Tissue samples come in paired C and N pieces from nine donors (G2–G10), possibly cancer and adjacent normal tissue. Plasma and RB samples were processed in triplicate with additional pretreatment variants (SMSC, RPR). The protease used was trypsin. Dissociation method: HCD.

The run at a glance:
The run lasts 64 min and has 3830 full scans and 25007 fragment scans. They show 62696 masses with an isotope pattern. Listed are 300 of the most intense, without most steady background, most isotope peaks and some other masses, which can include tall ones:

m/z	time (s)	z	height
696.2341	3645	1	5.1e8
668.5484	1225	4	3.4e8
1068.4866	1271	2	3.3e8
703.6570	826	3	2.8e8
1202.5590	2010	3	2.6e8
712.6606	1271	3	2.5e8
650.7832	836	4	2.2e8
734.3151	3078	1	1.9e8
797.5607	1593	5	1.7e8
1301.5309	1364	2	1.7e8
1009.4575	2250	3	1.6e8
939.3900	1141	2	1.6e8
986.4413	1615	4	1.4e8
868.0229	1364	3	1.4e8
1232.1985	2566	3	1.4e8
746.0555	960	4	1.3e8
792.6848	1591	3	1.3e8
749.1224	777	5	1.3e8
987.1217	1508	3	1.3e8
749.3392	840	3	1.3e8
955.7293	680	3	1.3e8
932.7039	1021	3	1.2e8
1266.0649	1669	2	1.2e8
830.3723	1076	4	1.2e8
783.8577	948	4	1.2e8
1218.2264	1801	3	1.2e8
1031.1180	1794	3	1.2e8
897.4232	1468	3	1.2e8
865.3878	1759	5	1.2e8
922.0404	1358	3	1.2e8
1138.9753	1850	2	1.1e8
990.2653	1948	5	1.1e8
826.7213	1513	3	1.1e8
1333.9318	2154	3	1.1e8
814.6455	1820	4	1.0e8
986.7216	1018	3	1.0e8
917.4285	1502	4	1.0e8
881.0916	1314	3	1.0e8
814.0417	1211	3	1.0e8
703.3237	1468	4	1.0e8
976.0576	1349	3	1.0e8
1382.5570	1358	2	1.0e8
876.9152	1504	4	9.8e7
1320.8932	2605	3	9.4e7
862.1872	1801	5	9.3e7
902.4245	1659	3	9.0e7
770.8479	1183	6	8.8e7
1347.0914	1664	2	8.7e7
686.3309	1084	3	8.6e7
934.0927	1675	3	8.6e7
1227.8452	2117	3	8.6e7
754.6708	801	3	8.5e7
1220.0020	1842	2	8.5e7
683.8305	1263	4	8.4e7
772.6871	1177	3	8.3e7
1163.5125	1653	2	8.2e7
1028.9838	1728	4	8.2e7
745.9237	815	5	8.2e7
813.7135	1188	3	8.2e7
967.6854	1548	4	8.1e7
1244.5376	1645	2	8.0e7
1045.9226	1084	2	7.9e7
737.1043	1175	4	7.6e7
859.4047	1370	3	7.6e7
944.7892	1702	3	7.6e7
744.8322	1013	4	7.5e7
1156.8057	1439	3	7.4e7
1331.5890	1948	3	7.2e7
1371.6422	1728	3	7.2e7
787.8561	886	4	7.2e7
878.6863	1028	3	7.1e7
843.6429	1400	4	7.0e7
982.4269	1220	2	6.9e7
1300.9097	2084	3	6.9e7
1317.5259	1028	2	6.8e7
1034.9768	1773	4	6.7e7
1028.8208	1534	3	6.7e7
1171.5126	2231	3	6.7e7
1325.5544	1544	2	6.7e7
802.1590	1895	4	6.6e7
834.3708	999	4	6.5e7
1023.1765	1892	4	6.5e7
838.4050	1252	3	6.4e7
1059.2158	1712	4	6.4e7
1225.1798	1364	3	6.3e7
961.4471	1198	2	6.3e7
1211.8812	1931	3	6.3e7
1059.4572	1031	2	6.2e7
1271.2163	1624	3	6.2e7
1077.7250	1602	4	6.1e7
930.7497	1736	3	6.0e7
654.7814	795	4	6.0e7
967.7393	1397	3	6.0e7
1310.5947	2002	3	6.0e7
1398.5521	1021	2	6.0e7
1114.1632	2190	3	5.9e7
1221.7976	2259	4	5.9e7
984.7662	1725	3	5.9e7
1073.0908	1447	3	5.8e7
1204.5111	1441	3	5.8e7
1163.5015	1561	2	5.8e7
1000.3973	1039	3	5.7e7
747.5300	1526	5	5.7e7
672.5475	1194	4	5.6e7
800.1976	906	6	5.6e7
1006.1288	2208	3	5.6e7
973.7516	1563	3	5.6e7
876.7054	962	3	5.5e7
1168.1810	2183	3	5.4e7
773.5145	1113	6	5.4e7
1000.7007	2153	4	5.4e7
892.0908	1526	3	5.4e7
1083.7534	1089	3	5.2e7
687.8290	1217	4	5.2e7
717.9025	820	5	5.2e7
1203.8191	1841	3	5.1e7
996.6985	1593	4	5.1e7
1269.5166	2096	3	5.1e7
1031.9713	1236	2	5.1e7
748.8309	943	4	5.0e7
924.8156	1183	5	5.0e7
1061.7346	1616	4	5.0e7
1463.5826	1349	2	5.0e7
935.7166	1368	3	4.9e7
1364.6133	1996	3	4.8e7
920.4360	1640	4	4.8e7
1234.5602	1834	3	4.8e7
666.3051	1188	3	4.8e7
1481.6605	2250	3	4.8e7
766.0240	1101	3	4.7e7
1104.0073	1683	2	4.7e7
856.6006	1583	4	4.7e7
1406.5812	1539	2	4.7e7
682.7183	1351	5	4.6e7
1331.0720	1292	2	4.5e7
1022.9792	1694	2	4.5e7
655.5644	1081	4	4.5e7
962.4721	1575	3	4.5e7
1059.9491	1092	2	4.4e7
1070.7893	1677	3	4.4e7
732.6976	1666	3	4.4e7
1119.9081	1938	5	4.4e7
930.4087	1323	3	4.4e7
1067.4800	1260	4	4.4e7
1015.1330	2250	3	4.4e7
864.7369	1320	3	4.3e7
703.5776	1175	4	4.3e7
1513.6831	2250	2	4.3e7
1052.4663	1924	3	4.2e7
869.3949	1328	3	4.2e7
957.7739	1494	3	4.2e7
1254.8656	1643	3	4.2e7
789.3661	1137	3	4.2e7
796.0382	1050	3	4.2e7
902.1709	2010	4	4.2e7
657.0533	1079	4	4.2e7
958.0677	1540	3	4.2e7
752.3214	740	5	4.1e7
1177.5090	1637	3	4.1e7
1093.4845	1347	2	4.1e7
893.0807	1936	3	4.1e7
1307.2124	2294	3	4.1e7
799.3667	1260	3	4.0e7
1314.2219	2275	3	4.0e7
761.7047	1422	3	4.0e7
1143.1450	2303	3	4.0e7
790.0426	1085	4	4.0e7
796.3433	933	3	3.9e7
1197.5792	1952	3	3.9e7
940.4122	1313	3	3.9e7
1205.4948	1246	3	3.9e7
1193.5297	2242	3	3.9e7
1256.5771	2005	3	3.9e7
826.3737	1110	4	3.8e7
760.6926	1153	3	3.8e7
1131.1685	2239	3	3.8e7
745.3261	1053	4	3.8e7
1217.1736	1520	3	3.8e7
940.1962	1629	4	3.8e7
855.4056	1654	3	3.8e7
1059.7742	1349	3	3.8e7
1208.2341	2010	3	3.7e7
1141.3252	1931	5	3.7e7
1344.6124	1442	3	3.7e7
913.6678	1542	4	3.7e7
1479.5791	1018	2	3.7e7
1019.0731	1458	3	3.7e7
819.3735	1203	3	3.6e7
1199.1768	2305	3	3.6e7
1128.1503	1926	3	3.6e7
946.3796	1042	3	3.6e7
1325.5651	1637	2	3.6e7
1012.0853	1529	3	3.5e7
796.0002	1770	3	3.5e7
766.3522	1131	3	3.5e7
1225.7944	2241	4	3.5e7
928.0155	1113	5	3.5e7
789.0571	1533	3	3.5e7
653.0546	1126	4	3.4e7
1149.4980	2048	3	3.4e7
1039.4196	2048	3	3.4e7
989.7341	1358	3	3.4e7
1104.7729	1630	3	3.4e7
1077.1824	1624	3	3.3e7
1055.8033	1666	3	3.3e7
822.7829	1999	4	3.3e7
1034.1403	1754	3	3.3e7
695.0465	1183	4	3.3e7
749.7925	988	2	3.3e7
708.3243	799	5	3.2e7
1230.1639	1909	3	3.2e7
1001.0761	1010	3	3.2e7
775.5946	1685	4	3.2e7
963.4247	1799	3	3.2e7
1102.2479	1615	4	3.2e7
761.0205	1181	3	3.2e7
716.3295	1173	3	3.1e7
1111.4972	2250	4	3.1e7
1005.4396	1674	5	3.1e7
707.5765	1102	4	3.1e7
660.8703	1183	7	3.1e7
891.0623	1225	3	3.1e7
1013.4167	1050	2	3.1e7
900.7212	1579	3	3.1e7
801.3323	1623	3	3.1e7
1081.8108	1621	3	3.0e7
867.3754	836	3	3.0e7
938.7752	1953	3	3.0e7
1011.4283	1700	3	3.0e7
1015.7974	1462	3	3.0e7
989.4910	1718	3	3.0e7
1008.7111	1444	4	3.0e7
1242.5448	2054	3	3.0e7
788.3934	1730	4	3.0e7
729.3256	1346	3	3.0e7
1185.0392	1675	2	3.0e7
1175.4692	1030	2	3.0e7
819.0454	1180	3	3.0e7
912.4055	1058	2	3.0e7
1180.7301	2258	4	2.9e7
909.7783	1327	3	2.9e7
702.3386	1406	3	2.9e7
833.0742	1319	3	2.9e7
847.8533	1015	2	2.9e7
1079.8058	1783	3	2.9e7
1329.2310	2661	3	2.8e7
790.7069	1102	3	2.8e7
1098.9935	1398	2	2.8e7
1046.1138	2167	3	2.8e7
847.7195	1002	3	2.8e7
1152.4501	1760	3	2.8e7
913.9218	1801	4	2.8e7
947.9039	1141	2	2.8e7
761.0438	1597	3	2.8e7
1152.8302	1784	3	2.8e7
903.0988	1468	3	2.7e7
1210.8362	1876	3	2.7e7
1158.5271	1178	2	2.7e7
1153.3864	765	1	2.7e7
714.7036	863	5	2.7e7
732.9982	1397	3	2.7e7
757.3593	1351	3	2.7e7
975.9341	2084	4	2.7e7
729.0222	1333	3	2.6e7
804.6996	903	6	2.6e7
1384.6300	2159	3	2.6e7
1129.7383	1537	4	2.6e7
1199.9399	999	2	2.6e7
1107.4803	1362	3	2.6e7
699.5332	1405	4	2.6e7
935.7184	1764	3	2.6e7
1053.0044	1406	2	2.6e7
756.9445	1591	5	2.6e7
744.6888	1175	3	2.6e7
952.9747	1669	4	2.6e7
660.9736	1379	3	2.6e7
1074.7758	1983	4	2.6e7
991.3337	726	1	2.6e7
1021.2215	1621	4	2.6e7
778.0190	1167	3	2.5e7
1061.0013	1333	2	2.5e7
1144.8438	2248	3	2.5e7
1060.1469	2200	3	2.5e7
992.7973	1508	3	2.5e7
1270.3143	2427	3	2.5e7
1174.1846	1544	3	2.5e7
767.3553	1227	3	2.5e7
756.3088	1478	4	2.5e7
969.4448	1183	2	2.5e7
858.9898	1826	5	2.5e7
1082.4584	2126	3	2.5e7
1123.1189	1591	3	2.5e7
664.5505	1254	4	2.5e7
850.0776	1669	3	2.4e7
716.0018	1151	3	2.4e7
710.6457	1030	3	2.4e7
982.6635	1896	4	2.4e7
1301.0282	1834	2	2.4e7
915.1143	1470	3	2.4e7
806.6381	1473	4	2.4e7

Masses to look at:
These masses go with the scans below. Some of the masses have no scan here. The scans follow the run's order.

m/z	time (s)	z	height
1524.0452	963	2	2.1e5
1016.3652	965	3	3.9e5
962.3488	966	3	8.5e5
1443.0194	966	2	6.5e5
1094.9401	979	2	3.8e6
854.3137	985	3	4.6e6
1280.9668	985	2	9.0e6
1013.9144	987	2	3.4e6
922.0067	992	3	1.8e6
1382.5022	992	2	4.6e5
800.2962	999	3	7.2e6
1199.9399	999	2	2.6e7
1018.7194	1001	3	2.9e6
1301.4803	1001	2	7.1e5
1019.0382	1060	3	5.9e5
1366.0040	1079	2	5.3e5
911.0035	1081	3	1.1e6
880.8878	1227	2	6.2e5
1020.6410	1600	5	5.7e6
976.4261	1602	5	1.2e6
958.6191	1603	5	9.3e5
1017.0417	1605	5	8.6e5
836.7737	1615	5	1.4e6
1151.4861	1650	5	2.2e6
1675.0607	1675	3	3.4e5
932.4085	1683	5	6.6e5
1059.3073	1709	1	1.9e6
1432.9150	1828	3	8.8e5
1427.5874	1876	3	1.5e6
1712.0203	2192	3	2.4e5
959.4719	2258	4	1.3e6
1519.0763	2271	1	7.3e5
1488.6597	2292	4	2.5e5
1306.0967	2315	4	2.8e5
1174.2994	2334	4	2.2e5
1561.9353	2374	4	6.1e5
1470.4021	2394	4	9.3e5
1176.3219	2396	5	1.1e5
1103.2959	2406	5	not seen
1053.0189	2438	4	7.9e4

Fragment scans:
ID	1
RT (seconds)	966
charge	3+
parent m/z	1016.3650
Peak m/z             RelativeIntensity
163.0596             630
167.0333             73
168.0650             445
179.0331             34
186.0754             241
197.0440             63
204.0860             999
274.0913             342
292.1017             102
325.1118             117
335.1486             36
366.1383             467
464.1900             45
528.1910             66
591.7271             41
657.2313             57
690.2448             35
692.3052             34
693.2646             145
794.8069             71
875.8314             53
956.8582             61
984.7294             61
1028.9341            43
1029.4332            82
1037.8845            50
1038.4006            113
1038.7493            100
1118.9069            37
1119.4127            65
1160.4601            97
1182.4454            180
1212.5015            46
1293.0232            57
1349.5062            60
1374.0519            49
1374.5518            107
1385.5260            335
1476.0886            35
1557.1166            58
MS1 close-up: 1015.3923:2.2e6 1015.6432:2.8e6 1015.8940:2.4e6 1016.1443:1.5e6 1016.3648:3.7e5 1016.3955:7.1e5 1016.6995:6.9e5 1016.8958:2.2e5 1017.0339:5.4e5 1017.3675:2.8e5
Proposed peptide: NC[Carbamidomethyl]TDIDEC[Carbamidomethyl]R, glycosylated (about 1865 Da of glycan, composition uncertain)
Estimated probability: 90%
Matched peaks: y2+ at 335.1486 | y3+ at 464.1900 | y5+ at 692.3052 | oxonium HexNAc-2H2O at 168.0650 | oxonium HexNAc-H2O at 186.0754 | oxonium HexNAc at 204.0860 | oxonium HexHexNAc at 366.1383 | oxonium Hex2HexNAc at 528.1910 | Y0++ at 591.7271 | Y1++ at 693.2646 | Y2++ at 794.8069 | Y3++ at 875.8314 | Y4++ at 956.8582 | Y5++ at 1037.8845 | Y0+ at 1182.4454 | Y1+ at 1385.5260

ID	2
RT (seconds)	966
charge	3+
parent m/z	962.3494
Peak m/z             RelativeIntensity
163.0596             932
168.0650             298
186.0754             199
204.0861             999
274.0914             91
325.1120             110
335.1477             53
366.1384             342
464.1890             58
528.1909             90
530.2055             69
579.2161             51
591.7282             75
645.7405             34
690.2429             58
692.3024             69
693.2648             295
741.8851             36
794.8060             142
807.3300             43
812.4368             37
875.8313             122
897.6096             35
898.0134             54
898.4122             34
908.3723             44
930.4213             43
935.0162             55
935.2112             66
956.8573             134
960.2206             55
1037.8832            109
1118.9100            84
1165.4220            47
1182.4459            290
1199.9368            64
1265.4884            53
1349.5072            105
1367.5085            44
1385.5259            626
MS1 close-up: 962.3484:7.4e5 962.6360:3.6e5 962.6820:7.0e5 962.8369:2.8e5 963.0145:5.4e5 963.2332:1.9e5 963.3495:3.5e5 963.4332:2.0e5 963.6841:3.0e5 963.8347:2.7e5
Proposed peptide: NC[Carbamidomethyl]TDIDEC[Carbamidomethyl]R with an N-glycan of about 1703 Da, composition not settled
Estimated probability: 90%
Matched peaks: y2+ at 335.1477 | y3+ at 464.1890 | y4+ at 579.2161 | y5+ at 692.3024 | y6+ at 807.3300 | y7+ at 908.3723 | oxonium HexNAc-2H2O at 168.0650 | oxonium HexNAc-H2O at 186.0754 | oxonium HexNAc at 204.0861 | oxonium HexHexNAc at 366.1384 | oxonium Hex2HexNAc at 528.1909 | Y2+++ at 530.2055 | Y0++ at 591.7282 | Y1++ at 693.2648 | Y2++ at 794.8060 | Y3++ at 875.8313 | Y4++ at 956.8573 | Y5++ at 1037.8832 | Y0+ at 1182.4459 | Y1+ at 1385.5259

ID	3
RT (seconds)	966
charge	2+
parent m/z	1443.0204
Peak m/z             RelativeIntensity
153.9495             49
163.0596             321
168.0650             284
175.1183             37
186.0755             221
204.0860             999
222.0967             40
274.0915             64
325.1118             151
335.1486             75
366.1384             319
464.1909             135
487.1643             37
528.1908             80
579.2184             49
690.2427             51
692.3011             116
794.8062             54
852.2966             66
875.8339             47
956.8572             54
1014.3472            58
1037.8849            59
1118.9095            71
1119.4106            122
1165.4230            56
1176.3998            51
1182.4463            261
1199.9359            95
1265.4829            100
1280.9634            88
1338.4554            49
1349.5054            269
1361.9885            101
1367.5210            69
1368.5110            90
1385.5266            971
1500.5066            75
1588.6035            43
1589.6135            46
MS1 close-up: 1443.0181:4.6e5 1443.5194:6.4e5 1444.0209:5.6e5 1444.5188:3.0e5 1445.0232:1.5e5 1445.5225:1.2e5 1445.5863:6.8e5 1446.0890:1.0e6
Proposed peptide: NC[Carbamidomethyl]TDIDEC[Carbamidomethyl]R, glycosylated (about 1703 Da of glycan, composition uncertain)
Estimated probability: 90%
Matched peaks: y1+ at 175.1183 | y2+ at 335.1486 | y3+ at 464.1909 | y4+ at 579.2184 | y5+ at 692.3011 | oxonium HexNAc-2H2O at 168.0650 | oxonium HexNAc-H2O at 186.0755 | oxonium HexNAc at 204.0860 | oxonium HexHexNAc at 366.1384 | oxonium Hex2HexNAc at 528.1908 | Y2++ at 794.8062 | Y3++ at 875.8339 | Y4++ at 956.8572 | Y5++ at 1037.8849 | Y0+ at 1182.4463 | Y1+ at 1385.5266 | Y2+ at 1588.6035 | Y2+ iso1 at 1589.6135

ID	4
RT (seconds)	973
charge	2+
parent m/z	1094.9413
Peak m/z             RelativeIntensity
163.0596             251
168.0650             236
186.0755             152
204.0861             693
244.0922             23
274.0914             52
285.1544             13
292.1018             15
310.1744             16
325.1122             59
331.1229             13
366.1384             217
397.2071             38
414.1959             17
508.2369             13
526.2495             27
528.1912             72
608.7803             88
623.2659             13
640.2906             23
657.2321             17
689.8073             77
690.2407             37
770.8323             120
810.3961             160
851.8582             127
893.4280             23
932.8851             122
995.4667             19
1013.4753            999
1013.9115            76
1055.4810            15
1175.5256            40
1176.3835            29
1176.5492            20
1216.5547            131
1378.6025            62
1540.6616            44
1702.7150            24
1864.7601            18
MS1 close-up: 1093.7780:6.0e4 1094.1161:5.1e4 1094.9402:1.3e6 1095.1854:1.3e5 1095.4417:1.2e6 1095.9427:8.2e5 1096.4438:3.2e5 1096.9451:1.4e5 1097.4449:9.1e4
Proposed peptide: GINESYK carrying about 1378 Da of N-glycan of unsettled composition
Estimated probability: 90%
Matched peaks: y2+ at 310.1744 | y3+ at 397.2071 | y4+ at 526.2495 | y5+ at 640.2906 | b3+ at 285.1544 | b4+ at 414.1959 | y4-H2O+ at 508.2369 | y5-NH3+ at 623.2659 | oxonium HexNAc-2H2O at 168.0650 | oxonium HexNAc-H2O at 186.0755 | oxonium HexNAc at 204.0861 | oxonium HexHexNAc at 366.1384 | oxonium Hex2HexNAc at 528.1912 | Y2++ at 608.7803 | Y3++ at 689.8073 | Y4++ at 770.8323 | Y0+ at 810.3961 | Y5++ at 851.8582 | Y1+ at 1013.4753 | Y2+ at 1216.5547 | Y3+ at 1378.6025 | Y4+ at 1540.6616 | Y5+ at 1702.7150 | int NE at 244.0922 | int NES at 331.1229

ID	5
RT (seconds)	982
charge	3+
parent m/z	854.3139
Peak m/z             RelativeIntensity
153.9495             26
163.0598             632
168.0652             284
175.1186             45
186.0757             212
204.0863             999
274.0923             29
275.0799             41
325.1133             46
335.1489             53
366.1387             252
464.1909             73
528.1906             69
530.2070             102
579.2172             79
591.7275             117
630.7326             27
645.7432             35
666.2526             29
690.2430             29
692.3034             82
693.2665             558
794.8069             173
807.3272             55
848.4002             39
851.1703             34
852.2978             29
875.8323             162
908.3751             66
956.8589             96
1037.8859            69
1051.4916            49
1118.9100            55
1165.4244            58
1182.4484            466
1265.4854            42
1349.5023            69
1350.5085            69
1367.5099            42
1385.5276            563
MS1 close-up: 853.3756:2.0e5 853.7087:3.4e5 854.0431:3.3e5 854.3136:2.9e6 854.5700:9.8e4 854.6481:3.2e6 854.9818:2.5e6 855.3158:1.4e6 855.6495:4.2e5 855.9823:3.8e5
Proposed peptide: N[Glycan:HexNAc2Hex6]C[Carbamidomethyl]TDIDEC[Carbamidomethyl]R
Estimated probability: 90%
Matched peaks: y1+ at 175.1186 | y2+ at 335.1489 | y3+ at 464.1909 | y4+ at 579.2172 | y5+ at 692.3034 | y6+ at 807.3272 | y7+ at 908.3751 | b2+ at 275.0799 | oxonium HexNAc-2H2O at 168.0652 | oxonium HexNAc-H2O at 186.0757 | oxonium HexNAc at 204.0863 | oxonium HexHexNAc at 366.1387 | oxonium Hex2HexNAc at 528.1906 | Y2+++ at 530.2070 | Y0++ at 591.7275 | Y1++ at 693.2665 | Y2++ at 794.8069 | Y3++ at 875.8323 | Y4++ at 956.8589 | Y5++ at 1037.8859 | Y0+ at 1182.4484 | Y1+ at 1385.5276

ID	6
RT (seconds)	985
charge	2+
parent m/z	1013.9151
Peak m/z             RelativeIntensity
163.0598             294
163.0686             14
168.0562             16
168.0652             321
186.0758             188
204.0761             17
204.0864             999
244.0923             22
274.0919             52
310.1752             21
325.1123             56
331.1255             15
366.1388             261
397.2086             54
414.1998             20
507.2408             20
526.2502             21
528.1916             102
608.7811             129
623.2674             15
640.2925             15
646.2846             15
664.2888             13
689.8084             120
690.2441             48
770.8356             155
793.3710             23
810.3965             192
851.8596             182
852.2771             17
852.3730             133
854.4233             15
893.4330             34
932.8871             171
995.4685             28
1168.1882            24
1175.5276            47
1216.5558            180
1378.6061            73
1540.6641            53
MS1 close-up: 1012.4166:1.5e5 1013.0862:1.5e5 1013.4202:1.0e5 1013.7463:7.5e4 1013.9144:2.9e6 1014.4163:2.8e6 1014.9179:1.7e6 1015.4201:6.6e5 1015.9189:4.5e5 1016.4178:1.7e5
Proposed peptide: GIN[Glycan:HexNAc2Hex5]ESYK
Estimated probability: 90%
Matched peaks: y2+ at 310.1752 | y3+ at 397.2086 | y4+ at 526.2502 | y5+ at 640.2925 | b4+ at 414.1998 | b6+ at 664.2888 | y5-NH3+ at 623.2674 | b6-H2O+ at 646.2846 | oxonium HexNAc-2H2O at 168.0652 | oxonium HexNAc-H2O at 186.0758 | oxonium HexNAc at 204.0864 | oxonium HexHexNAc at 366.1388 | Y1++ at 507.2408 | oxonium Hex2HexNAc at 528.1916 | Y2++ at 608.7811 | Y3++ at 689.8084 | Y4++ at 770.8356 | Y0+ at 810.3965 | Y5++ at 851.8596 | Y2+ at 1216.5558 | Y3+ at 1378.6061 | Y4+ at 1540.6641 | int NE at 244.0923 | int NES at 331.1255

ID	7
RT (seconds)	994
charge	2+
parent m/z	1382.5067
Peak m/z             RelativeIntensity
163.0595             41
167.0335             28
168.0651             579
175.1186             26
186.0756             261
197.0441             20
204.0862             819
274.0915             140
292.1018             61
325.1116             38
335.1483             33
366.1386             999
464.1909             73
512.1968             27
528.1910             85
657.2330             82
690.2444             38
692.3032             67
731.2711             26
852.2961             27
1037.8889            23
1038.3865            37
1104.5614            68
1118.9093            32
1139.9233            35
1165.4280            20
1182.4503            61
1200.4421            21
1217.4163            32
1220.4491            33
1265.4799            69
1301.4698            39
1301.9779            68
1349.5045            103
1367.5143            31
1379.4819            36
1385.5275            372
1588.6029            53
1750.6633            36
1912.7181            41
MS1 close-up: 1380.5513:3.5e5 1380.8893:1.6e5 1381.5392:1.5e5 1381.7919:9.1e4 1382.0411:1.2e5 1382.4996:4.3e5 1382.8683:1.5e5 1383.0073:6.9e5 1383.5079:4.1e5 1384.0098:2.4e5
Proposed peptide: NC[Carbamidomethyl]TDIDEC[Carbamidomethyl]R carrying about 1582 Da of N-glycan of unsettled composition
Estimated probability: 90%
Matched peaks: y1+ at 175.1186 | y2+ at 335.1483 | y3+ at 464.1909 | y5+ at 692.3032 | oxonium HexNAc-2H2O at 168.0651 | oxonium HexNAc-H2O at 186.0756 | oxonium HexNAc at 204.0862 | oxonium HexHexNAc at 366.1386 | oxonium Hex2HexNAc at 528.1910 | Y5++ at 1037.8889 | Y0+ at 1182.4503 | Y1+ at 1385.5275 | Y2+ at 1588.6029 | Y3+ at 1750.6633 | Y4+ at 1912.7181 | Y5++ iso1 at 1038.3865

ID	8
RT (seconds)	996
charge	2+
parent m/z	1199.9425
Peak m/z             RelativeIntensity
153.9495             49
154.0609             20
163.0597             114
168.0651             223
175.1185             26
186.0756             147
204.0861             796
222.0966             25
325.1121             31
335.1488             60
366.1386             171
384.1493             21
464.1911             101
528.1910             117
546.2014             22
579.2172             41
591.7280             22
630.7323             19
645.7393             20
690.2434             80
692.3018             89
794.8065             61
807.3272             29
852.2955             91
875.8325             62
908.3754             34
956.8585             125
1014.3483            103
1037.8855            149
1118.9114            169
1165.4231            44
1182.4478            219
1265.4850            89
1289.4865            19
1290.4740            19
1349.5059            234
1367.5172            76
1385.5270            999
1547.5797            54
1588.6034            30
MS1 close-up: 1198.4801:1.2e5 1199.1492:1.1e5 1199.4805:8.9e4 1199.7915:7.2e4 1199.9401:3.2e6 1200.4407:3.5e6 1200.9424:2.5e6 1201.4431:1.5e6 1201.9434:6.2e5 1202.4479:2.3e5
Proposed peptide: N[Glycan:HexNAc2Hex5]C[Carbamidomethyl]TDIDEC[Carbamidomethyl]R
Estimated probability: 90%
Matched peaks: y1+ at 175.1185 | y2+ at 335.1488 | y3+ at 464.1911 | y4+ at 579.2172 | y5+ at 692.3018 | y6+ at 807.3272 | y7+ at 908.3754 | oxonium HexNAc-2H2O at 168.0651 | oxonium HexNAc-H2O at 186.0756 | oxonium HexNAc at 204.0861 | oxonium HexHexNAc at 366.1386 | oxonium Hex2HexNAc at 528.1910 | Y0++ at 591.7280 | Y2++ at 794.8065 | Y3++ at 875.8325 | Y4++ at 956.8585 | Y5++ at 1037.8855 | Y0+ at 1182.4478 | Y1+ at 1385.5270 | Y2+ at 1588.6034

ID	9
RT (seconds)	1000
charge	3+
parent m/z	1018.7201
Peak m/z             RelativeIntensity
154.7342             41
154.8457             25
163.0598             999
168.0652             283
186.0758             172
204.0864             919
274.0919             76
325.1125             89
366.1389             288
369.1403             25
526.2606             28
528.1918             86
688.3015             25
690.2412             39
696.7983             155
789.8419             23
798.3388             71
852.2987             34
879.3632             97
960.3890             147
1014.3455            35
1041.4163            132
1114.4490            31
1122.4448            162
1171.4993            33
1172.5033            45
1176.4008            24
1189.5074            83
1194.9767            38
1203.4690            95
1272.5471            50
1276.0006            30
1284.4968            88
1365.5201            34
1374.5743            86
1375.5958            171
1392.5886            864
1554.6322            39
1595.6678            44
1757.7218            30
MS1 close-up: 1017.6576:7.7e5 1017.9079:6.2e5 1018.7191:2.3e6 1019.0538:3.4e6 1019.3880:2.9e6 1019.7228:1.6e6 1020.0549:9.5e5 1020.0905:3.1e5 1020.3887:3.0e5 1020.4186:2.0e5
Proposed peptide: no peptide assigned

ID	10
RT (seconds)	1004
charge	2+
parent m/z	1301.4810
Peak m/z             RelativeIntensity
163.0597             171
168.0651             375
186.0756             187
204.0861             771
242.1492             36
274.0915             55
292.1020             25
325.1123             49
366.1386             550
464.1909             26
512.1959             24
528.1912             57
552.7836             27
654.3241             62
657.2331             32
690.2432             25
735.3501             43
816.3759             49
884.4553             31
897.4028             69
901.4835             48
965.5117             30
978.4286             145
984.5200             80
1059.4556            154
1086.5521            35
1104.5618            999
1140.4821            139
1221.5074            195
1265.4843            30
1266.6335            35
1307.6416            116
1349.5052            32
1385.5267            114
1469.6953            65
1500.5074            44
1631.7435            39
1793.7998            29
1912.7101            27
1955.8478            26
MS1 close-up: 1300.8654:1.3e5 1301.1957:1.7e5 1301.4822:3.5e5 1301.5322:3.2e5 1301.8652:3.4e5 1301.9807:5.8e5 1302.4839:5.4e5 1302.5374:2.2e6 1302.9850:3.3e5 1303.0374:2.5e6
Proposed peptide: no peptide assigned

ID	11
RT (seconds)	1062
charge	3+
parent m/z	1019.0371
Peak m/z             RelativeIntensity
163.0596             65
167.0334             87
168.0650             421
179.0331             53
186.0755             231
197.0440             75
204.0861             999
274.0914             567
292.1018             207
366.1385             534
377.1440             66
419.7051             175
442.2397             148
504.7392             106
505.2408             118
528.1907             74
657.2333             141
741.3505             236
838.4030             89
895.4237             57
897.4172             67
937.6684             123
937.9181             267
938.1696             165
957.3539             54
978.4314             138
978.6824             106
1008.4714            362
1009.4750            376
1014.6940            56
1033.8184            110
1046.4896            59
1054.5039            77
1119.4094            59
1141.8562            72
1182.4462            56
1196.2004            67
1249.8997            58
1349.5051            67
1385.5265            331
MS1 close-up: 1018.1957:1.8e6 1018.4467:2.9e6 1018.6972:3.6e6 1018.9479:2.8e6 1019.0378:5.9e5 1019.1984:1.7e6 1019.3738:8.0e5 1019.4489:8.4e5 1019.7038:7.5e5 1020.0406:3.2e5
Proposed peptide: unknown

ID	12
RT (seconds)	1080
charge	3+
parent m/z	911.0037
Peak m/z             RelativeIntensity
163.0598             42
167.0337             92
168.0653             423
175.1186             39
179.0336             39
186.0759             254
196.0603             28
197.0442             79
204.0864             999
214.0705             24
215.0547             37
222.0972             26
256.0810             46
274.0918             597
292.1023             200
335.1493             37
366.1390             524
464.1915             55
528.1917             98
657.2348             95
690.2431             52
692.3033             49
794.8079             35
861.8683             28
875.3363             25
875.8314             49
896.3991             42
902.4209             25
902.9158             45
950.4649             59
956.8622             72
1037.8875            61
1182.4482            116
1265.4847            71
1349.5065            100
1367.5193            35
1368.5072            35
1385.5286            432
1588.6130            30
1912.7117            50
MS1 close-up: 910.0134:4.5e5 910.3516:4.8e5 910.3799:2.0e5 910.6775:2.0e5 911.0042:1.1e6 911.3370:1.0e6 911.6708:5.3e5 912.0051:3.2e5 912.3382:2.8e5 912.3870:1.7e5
Proposed peptide: N[Glycan:HexNAc3Hex4NeuAc1]C[Carbamidomethyl]TDIDEC[Carbamidomethyl]R
Estimated probability: 90%
Matched peaks: y1+ at 175.1186 | y2+ at 335.1493 | y3+ at 464.1915 | y5+ at 692.3033 | oxonium HexNAc-2H2O at 168.0653 | oxonium HexNAc-H2O at 186.0759 | oxonium HexNAc at 204.0864 | oxonium NeuAc-H2O at 274.0918 | oxonium NeuAc at 292.1023 | oxonium HexHexNAc at 366.1390 | oxonium Hex2HexNAc at 528.1917 | oxonium HexHexNAcNeuAc at 657.2348 | Y2++ at 794.8079 | Y3++ at 875.8314 | Y4++ at 956.8622 | Y5++ at 1037.8875 | Y0+ at 1182.4482 | Y1+ at 1385.5286 | Y2+ at 1588.6130 | Y4+ at 1912.7117

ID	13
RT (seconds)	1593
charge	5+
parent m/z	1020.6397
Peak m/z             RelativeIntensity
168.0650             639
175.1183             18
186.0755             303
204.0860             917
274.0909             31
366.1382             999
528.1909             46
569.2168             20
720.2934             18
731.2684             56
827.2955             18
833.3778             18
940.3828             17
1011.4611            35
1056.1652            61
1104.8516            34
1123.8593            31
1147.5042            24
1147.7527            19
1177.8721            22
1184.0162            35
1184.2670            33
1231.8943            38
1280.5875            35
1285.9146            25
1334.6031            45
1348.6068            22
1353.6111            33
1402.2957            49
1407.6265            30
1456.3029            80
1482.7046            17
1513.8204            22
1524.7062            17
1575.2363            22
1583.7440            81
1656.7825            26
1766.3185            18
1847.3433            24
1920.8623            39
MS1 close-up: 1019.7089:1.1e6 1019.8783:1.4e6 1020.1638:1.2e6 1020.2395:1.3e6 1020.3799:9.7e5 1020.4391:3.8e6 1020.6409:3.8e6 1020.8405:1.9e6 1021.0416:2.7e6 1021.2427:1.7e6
Proposed peptide: no confident match

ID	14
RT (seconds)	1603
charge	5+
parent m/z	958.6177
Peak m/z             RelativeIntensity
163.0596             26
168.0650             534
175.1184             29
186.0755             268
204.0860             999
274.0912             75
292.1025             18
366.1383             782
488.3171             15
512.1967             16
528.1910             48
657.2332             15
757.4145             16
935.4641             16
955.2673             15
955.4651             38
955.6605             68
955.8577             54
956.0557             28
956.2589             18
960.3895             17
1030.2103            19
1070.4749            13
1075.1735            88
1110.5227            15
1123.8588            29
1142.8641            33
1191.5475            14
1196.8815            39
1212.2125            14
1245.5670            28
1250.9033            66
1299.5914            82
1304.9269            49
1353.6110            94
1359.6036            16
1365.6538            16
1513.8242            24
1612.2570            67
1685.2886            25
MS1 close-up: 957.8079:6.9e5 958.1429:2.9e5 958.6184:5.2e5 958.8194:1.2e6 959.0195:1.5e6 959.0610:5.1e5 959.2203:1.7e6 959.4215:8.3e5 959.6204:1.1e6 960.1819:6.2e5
Proposed peptide: unassigned

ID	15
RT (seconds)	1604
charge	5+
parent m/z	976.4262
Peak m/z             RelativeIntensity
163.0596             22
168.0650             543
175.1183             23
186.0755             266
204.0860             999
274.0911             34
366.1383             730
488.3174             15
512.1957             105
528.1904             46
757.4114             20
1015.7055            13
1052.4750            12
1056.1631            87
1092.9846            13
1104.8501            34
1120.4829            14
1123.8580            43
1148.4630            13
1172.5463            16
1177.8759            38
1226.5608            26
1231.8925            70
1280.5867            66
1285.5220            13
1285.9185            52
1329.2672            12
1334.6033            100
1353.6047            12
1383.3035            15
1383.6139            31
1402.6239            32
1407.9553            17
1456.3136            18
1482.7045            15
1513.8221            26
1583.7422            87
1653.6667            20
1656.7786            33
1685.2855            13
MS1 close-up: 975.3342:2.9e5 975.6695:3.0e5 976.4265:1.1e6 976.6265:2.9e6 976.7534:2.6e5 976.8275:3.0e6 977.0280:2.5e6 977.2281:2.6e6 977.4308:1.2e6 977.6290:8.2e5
Proposed peptide: none found

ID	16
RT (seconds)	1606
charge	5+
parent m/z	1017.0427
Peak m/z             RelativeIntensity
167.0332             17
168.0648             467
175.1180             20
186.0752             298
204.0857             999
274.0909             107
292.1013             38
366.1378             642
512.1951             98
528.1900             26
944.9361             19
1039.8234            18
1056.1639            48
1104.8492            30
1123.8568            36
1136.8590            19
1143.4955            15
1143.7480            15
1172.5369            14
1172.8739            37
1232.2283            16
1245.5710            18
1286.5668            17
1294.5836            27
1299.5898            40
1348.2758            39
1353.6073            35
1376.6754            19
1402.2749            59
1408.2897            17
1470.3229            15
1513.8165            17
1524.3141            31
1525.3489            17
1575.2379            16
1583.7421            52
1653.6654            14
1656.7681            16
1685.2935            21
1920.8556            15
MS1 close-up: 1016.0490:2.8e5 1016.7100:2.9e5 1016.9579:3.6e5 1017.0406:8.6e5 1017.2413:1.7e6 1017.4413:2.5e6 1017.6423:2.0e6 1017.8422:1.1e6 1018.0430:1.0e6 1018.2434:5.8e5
Proposed peptide: none found

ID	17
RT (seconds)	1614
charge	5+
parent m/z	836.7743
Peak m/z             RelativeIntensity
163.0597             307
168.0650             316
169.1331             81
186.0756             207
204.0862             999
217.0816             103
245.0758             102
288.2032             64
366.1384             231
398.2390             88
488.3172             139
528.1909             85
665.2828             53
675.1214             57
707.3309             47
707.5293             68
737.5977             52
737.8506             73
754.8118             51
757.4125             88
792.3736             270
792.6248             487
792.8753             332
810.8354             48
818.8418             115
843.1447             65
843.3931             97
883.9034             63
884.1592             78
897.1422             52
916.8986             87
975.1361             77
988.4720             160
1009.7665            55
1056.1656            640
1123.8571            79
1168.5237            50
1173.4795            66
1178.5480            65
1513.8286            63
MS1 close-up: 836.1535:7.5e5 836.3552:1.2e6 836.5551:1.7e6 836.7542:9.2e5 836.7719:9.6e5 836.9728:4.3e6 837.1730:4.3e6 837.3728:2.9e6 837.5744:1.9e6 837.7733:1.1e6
Proposed peptide: unassigned

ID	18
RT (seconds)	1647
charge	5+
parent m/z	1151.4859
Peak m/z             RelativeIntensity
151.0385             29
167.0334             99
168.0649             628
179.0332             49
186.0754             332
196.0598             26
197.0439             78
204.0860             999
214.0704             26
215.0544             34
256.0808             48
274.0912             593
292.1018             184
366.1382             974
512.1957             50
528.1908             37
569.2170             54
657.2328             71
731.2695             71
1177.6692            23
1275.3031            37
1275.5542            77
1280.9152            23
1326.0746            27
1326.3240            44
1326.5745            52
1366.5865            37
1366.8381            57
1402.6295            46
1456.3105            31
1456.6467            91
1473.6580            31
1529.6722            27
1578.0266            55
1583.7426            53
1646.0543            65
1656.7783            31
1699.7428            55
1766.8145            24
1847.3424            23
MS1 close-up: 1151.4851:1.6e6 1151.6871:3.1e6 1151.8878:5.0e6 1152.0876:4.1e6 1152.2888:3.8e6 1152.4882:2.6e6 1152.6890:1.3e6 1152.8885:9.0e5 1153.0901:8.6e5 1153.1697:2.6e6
Proposed peptide: unassigned

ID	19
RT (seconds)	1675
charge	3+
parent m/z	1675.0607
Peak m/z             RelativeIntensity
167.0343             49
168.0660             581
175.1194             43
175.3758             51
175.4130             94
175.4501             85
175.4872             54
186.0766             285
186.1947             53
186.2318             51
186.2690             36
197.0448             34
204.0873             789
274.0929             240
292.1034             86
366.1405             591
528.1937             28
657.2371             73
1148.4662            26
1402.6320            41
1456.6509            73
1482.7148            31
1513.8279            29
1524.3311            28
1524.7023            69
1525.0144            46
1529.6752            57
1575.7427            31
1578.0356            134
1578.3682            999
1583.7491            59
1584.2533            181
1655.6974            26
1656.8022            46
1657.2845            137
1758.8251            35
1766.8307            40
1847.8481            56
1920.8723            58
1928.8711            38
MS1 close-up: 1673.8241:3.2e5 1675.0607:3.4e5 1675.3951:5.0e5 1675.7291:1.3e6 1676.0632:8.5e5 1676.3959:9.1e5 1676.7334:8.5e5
Proposed peptide: unassigned

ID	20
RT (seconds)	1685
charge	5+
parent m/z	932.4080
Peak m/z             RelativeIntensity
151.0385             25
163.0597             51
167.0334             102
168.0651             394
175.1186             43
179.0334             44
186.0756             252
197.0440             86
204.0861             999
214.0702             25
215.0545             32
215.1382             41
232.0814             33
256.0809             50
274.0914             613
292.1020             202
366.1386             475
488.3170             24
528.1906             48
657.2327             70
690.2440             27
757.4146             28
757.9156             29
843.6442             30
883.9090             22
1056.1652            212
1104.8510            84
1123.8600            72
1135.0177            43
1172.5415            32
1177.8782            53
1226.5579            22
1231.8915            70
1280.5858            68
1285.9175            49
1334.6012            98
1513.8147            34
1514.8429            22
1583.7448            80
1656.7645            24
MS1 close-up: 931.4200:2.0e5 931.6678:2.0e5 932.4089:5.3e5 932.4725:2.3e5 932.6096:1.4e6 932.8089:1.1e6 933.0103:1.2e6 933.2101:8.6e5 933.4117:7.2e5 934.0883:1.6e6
Proposed peptide: no peptide assigned

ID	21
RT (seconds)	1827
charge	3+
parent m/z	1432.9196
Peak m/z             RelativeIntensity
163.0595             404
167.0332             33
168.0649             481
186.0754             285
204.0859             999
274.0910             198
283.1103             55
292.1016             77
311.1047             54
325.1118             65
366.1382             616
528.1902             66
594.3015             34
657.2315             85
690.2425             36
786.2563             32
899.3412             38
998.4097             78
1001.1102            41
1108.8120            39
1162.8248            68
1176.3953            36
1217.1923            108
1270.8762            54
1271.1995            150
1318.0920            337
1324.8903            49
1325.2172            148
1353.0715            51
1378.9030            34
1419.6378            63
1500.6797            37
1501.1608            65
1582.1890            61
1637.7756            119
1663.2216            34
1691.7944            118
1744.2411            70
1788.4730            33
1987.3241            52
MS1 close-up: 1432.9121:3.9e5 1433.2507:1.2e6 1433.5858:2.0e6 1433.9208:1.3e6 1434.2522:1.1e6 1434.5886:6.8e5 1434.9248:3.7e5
Proposed peptide: M[Oxidation]YSEGSDIVPQSNETALHYFK carrying about 1865 Da of N-glycan of unsettled composition
Estimated probability: 90%
Matched peaks: y4+ at 594.3015 | b2+ at 311.1047 | b7+ at 786.2563 | b8+ at 899.3412 | b9+ at 998.4097 | a2+ at 283.1103 | oxonium HexNAc-2H2O at 168.0649 | oxonium HexNAc-H2O at 186.0754 | oxonium HexNAc at 204.0859 | oxonium HexHexNAc at 366.1382 | oxonium Hex2HexNAc at 528.1902 | Y5+++ at 1108.8120 | Y1++ at 1318.0920 | Y2++ at 1419.6378

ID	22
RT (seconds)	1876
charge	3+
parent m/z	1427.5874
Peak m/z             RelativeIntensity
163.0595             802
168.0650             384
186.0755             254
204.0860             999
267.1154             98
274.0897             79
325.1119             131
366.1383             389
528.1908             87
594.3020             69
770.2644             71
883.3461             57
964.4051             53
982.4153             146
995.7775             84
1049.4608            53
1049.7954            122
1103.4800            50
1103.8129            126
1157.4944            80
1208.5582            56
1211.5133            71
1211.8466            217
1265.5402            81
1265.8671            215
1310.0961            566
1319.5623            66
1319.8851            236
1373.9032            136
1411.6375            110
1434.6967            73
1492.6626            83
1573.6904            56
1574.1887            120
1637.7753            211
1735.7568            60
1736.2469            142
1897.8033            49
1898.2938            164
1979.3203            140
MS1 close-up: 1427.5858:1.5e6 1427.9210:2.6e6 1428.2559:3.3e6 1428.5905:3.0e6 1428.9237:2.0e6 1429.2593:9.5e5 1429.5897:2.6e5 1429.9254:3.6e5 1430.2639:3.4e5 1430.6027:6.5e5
Proposed peptide: MYSEGSDIVPQSNETALHYFK with an N-glycan of about 1865 Da, composition not settled
Estimated probability: 90%
Matched peaks: y4+ at 594.3020 | y12+ at 1434.6967 | b7+ at 770.2644 | b8+ at 883.3461 | b9+ at 982.4153 | b9-H2O+ at 964.4051 | a2+ at 267.1154 | oxonium HexNAc-2H2O at 168.0650 | oxonium HexNAc-H2O at 186.0755 | oxonium HexNAc at 204.0860 | oxonium HexHexNAc at 366.1383 | oxonium Hex2HexNAc at 528.1908 | Y4+++ at 1049.4608 | Y5+++ at 1103.4800 | Y0++ at 1208.5582 | Y1++ at 1310.0961 | Y2++ at 1411.6375 | Y3++ at 1492.6626 | Y4++ at 1573.6904 | Y4+++ iso1 at 1049.7954 | Y5+++ iso1 at 1103.8129 | Y4++ iso1 at 1574.1887

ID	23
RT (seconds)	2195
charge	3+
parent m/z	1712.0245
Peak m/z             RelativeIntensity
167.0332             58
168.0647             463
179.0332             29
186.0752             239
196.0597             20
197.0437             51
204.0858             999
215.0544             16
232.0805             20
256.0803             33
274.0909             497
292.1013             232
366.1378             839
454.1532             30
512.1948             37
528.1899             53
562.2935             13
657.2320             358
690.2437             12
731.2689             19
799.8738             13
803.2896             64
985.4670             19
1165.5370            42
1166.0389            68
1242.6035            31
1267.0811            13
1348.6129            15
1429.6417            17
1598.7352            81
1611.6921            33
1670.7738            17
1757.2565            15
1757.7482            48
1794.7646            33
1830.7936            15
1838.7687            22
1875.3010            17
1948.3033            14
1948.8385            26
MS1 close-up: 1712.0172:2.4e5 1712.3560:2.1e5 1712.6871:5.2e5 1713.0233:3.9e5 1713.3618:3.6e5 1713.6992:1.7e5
Proposed peptide: EN[Glycan:HexNAc5Hex6Fuc1NeuAc3]LTAPGSDSAVFFEQGTTR
Estimated probability: 90%
Matched peaks: y5+ at 562.2935 | y8+ at 985.4670 | y11+ at 1242.6035 | y15+ at 1598.7352 | y15++ at 799.8738 | oxonium HexNAc-2H2O at 168.0647 | oxonium HexNAc-H2O at 186.0752 | oxonium HexNAc at 204.0858 | oxonium NeuAc-H2O at 274.0909 | oxonium NeuAc at 292.1013 | oxonium HexHexNAc at 366.1378 | oxonium HexHexNAcFuc at 512.1948 | oxonium Hex2HexNAc at 528.1899 | oxonium HexHexNAcNeuAc at 657.2320 | Y1++ at 1165.5370 | Y2++ at 1267.0811 | Y1++ iso1 at 1166.0389

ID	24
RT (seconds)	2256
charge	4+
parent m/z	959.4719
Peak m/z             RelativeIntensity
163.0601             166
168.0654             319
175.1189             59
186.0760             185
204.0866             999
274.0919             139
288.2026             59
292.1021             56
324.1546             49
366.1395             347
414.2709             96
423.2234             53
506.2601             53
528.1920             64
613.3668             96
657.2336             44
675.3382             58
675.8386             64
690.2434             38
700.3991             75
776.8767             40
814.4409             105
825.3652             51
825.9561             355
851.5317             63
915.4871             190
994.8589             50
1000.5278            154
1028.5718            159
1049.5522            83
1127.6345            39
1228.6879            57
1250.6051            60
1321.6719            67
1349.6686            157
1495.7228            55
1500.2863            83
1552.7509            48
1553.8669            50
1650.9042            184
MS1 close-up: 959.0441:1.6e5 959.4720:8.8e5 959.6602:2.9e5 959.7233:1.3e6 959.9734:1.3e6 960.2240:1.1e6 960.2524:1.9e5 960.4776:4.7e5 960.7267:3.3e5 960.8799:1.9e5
Proposed peptide: unknown

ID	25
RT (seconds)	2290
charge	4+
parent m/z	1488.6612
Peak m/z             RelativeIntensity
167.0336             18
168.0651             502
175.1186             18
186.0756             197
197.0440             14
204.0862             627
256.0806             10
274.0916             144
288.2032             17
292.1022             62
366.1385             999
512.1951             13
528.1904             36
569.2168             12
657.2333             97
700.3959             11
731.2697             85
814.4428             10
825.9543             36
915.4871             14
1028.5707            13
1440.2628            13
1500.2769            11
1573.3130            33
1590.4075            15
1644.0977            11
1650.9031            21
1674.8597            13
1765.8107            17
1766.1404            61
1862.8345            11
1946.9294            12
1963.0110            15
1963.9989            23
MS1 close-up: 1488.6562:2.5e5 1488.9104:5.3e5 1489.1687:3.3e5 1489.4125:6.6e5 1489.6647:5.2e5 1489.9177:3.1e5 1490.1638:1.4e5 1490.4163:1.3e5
Proposed peptide: RSNYTPITNVPPEVTVLTNSPVELR plus an N-glycan near 3155 Da; its composition is open
Estimated probability: 90%
Matched peaks: y1+ at 175.1186 | y2+ at 288.2032 | y6+ at 700.3959 | y7+ at 814.4428 | y8+ at 915.4871 | y9+ at 1028.5707 | y15+ at 1650.9031 | y15++ at 825.9543 | oxonium HexNAc-2H2O at 168.0651 | oxonium HexNAc-H2O at 186.0756 | oxonium HexNAc at 204.0862 | oxonium NeuAc-H2O at 274.0916 | oxonium NeuAc at 292.1022 | oxonium HexHexNAc at 366.1385 | oxonium HexHexNAcFuc at 512.1951 | oxonium Hex2HexNAc at 528.1904 | oxonium HexHexNAcNeuAc at 657.2333 | Y1++ at 1500.2769 | Y1+Fuc++ at 1573.3130 | Y2+Fuc++ at 1674.8597

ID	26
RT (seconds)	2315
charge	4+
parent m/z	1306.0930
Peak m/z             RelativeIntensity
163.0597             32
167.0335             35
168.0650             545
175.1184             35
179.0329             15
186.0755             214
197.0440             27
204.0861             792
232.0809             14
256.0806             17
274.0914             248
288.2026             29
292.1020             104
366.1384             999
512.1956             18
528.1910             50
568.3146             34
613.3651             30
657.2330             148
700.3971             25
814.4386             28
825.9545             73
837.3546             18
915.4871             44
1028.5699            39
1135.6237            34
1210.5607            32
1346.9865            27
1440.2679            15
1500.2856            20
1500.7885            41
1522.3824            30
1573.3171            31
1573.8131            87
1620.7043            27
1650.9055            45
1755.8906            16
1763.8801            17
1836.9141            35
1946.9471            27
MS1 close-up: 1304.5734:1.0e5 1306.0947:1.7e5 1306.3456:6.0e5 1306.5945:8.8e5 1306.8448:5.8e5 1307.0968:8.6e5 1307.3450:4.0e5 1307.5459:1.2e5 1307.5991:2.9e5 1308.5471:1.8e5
Proposed peptide: RSN[Glycan:HexNAc5Hex6Fuc1NeuAc1]YTPITNVPPEVTVLTNSPVELR
Estimated probability: 90%
Matched peaks: y1+ at 175.1184 | y2+ at 288.2026 | y5+ at 613.3651 | y6+ at 700.3971 | y7+ at 814.4386 | y8+ at 915.4871 | y9+ at 1028.5699 | y15+ at 1650.9055 | y15++ at 825.9545 | oxonium HexNAc-2H2O at 168.0650 | oxonium HexNAc-H2O at 186.0755 | oxonium HexNAc at 204.0861 | oxonium NeuAc-H2O at 274.0914 | oxonium NeuAc at 292.1020 | oxonium HexHexNAc at 366.1384 | oxonium HexHexNAcFuc at 512.1956 | oxonium Hex2HexNAc at 528.1910 | oxonium HexHexNAcNeuAc at 657.2330 | Y1++ at 1500.2856 | Y1+Fuc++ at 1573.3171 | Y4++ at 1763.8801 | Y1++ iso1 at 1500.7885 | Y1+Fuc++ iso1 at 1573.8131

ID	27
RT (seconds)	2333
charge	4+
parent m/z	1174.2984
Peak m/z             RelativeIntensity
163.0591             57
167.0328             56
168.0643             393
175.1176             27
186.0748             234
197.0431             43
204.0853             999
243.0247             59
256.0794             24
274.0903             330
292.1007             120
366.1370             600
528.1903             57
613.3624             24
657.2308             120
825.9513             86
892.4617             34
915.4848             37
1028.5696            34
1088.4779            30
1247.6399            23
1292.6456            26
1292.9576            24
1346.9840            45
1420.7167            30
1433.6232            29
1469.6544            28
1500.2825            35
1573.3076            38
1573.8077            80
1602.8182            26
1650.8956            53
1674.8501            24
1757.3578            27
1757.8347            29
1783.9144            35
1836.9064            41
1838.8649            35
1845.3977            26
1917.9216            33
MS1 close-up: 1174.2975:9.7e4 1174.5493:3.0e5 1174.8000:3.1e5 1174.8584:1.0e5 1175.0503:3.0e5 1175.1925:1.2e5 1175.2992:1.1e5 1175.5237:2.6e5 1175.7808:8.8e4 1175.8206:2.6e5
Proposed peptide: RSN[Glycan:HexNAc4Hex4Fuc1NeuAc1]YTPITNVPPEVTVLTNSPVELR
Estimated probability: 90%
Matched peaks: y1+ at 175.1176 | y5+ at 613.3624 | y8+ at 915.4848 | y9+ at 1028.5696 | y15+ at 1650.8956 | y15++ at 825.9513 | oxonium HexNAc-2H2O at 168.0643 | oxonium HexNAc-H2O at 186.0748 | oxonium HexNAc at 204.0853 | oxonium NeuAc-H2O at 274.0903 | oxonium NeuAc at 292.1007 | oxonium HexHexNAc at 366.1370 | oxonium Hex2HexNAc at 528.1903 | oxonium HexHexNAcNeuAc at 657.2308 | Y1++ at 1500.2825 | Y1+Fuc++ at 1573.3076 | Y2+Fuc++ at 1674.8501 | Y1+Fuc++ iso1 at 1573.8077

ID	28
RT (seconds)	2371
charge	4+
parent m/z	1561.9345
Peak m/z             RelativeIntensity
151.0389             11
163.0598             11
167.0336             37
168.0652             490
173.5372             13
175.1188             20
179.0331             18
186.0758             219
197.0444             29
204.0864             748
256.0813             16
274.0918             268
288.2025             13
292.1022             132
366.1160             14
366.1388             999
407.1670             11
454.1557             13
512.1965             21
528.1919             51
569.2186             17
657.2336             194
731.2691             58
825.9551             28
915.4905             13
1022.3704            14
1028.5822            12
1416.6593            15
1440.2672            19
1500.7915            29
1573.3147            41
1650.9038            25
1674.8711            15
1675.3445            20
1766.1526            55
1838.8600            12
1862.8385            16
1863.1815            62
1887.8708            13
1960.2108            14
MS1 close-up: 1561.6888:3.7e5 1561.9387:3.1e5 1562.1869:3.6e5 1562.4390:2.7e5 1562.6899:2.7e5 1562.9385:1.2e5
Proposed peptide: unidentified

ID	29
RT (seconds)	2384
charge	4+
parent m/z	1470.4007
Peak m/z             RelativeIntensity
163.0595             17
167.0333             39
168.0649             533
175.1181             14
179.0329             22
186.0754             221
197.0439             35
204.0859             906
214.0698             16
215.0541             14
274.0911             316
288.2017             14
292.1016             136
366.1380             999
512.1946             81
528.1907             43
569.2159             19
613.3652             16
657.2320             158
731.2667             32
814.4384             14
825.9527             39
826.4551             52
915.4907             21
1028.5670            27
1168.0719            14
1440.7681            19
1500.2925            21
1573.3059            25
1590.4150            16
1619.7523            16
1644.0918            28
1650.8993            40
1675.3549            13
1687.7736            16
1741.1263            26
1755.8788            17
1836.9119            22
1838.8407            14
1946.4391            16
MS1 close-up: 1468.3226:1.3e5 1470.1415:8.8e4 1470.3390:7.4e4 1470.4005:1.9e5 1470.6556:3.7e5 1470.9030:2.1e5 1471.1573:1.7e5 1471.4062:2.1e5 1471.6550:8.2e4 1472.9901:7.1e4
Proposed peptide: RSN[Glycan:HexNAc6Hex7Fuc1NeuAc2]YTPITNVPPEVTVLTNSPVELR as its M+1 isotope
Estimated probability: 90%
Matched peaks: y1+ at 175.1181 | y2+ at 288.2017 | y5+ at 613.3652 | y7+ at 814.4384 | y8+ at 915.4907 | y9+ at 1028.5670 | y15+ at 1650.8993 | y15++ at 825.9527 | oxonium HexNAc-2H2O at 168.0649 | oxonium HexNAc-H2O at 186.0754 | oxonium HexNAc at 204.0859 | oxonium NeuAc-H2O at 274.0911 | oxonium NeuAc at 292.1016 | oxonium HexHexNAc at 366.1380 | oxonium HexHexNAcFuc at 512.1946 | oxonium Hex2HexNAc at 528.1907 | oxonium HexHexNAcNeuAc at 657.2320 | Y1++ at 1500.2925 | Y1+Fuc++ at 1573.3059 | y15++ iso1 at 826.4551

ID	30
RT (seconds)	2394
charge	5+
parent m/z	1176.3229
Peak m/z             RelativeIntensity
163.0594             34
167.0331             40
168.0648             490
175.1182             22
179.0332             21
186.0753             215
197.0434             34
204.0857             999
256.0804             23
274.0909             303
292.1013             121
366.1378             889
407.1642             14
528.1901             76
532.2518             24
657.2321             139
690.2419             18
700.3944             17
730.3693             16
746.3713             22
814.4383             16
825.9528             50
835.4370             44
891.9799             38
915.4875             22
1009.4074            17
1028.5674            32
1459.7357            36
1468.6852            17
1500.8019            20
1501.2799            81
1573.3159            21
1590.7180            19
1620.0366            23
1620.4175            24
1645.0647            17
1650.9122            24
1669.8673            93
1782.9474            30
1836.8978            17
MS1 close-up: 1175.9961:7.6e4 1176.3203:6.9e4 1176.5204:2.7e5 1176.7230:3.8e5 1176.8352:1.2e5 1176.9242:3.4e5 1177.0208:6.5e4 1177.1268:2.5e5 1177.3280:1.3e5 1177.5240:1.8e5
Proposed peptide: no peptide assigned

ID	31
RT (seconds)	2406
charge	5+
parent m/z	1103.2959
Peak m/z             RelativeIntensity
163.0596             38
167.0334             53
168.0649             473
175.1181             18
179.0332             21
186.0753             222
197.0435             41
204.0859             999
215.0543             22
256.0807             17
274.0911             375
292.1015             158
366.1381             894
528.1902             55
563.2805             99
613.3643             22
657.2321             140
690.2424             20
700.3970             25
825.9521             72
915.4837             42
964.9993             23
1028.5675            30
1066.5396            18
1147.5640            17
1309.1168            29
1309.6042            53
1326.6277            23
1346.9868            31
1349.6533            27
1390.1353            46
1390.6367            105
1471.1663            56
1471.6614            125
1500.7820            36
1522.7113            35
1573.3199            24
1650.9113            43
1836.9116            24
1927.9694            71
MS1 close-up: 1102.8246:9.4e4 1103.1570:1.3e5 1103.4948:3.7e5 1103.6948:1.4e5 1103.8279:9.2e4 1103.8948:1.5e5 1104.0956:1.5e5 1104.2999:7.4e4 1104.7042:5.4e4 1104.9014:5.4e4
Proposed peptide: no peptide assigned

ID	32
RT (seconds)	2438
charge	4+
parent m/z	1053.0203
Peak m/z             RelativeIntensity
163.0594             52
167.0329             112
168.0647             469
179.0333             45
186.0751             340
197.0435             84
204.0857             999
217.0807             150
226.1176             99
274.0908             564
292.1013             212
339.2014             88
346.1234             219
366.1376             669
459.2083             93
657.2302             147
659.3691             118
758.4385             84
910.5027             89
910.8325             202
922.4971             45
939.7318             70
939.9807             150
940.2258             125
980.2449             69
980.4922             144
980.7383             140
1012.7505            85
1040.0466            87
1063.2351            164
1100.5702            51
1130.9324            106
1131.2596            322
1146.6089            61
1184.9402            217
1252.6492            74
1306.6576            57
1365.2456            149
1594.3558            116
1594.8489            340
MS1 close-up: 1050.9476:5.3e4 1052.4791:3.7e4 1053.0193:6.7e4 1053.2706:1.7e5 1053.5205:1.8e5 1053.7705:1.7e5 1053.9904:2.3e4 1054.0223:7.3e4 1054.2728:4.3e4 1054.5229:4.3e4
Proposed peptide: unknown

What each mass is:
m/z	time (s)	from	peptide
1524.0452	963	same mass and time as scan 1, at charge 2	NC[Carbamidomethyl]TDIDEC[Carbamidomethyl]R with an N-glycan of about 1865 Da, composition not settled
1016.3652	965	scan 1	NC[Carbamidomethyl]TDIDEC[Carbamidomethyl]R plus an N-glycan near 1865 Da; its composition is open
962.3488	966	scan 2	NC[Carbamidomethyl]TDIDEC[Carbamidomethyl]R, glycosylated (about 1703 Da of glycan, composition uncertain)
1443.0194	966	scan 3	NC[Carbamidomethyl]TDIDEC[Carbamidomethyl]R plus an N-glycan near 1703 Da; its composition is open
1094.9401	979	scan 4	GINESYK, glycosylated (about 1378 Da of glycan, composition uncertain)
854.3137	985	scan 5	N[Glycan:HexNAc2Hex6]C[Carbamidomethyl]TDIDEC[Carbamidomethyl]R
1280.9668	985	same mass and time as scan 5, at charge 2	N[Glycan:HexNAc2Hex6]C[Carbamidomethyl]TDIDEC[Carbamidomethyl]R
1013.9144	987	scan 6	GIN[Glycan:HexNAc2Hex5]ESYK
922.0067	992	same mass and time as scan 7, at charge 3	NC[Carbamidomethyl]TDIDEC[Carbamidomethyl]R with an N-glycan of about 1582 Da, composition not settled
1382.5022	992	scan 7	NC[Carbamidomethyl]TDIDEC[Carbamidomethyl]R carrying about 1582 Da of N-glycan of unsettled composition
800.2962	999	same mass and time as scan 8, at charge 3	N[Glycan:HexNAc2Hex5]C[Carbamidomethyl]TDIDEC[Carbamidomethyl]R
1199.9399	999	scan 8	N[Glycan:HexNAc2Hex5]C[Carbamidomethyl]TDIDEC[Carbamidomethyl]R
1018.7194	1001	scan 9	unknown
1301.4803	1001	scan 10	unknown
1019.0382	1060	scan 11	unknown
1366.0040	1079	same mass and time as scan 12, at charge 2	N[Glycan:HexNAc3Hex4NeuAc1]C[Carbamidomethyl]TDIDEC[Carbamidomethyl]R
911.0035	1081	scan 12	N[Glycan:HexNAc3Hex4NeuAc1]C[Carbamidomethyl]TDIDEC[Carbamidomethyl]R
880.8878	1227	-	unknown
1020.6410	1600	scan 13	unknown
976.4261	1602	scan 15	unknown
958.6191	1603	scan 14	unknown
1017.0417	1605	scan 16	unknown
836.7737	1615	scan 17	unknown
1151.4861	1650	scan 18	unknown
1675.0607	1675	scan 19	unknown
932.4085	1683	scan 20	unknown
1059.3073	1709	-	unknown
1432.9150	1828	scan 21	M[Oxidation]YSEGSDIVPQSNETALHYFK plus an N-glycan near 1865 Da; its composition is open
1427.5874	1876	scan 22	MYSEGSDIVPQSNETALHYFK carrying about 1865 Da of N-glycan of unsettled composition
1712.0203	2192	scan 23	EN[Glycan:HexNAc5Hex6Fuc1NeuAc3]LTAPGSDSAVFFEQGTTR
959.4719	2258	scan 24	unknown
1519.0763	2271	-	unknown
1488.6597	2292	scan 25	RSNYTPITNVPPEVTVLTNSPVELR carrying about 3155 Da of N-glycan of unsettled composition
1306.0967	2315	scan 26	RSN[Glycan:HexNAc5Hex6Fuc1NeuAc1]YTPITNVPPEVTVLTNSPVELR
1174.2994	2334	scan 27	RSN[Glycan:HexNAc4Hex4Fuc1NeuAc1]YTPITNVPPEVTVLTNSPVELR
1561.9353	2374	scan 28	unknown
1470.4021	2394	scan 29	RSN[Glycan:HexNAc6Hex7Fuc1NeuAc2]YTPITNVPPEVTVLTNSPVELR as its M+1 isotope
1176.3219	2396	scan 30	unknown
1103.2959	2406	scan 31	unknown
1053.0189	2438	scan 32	unknown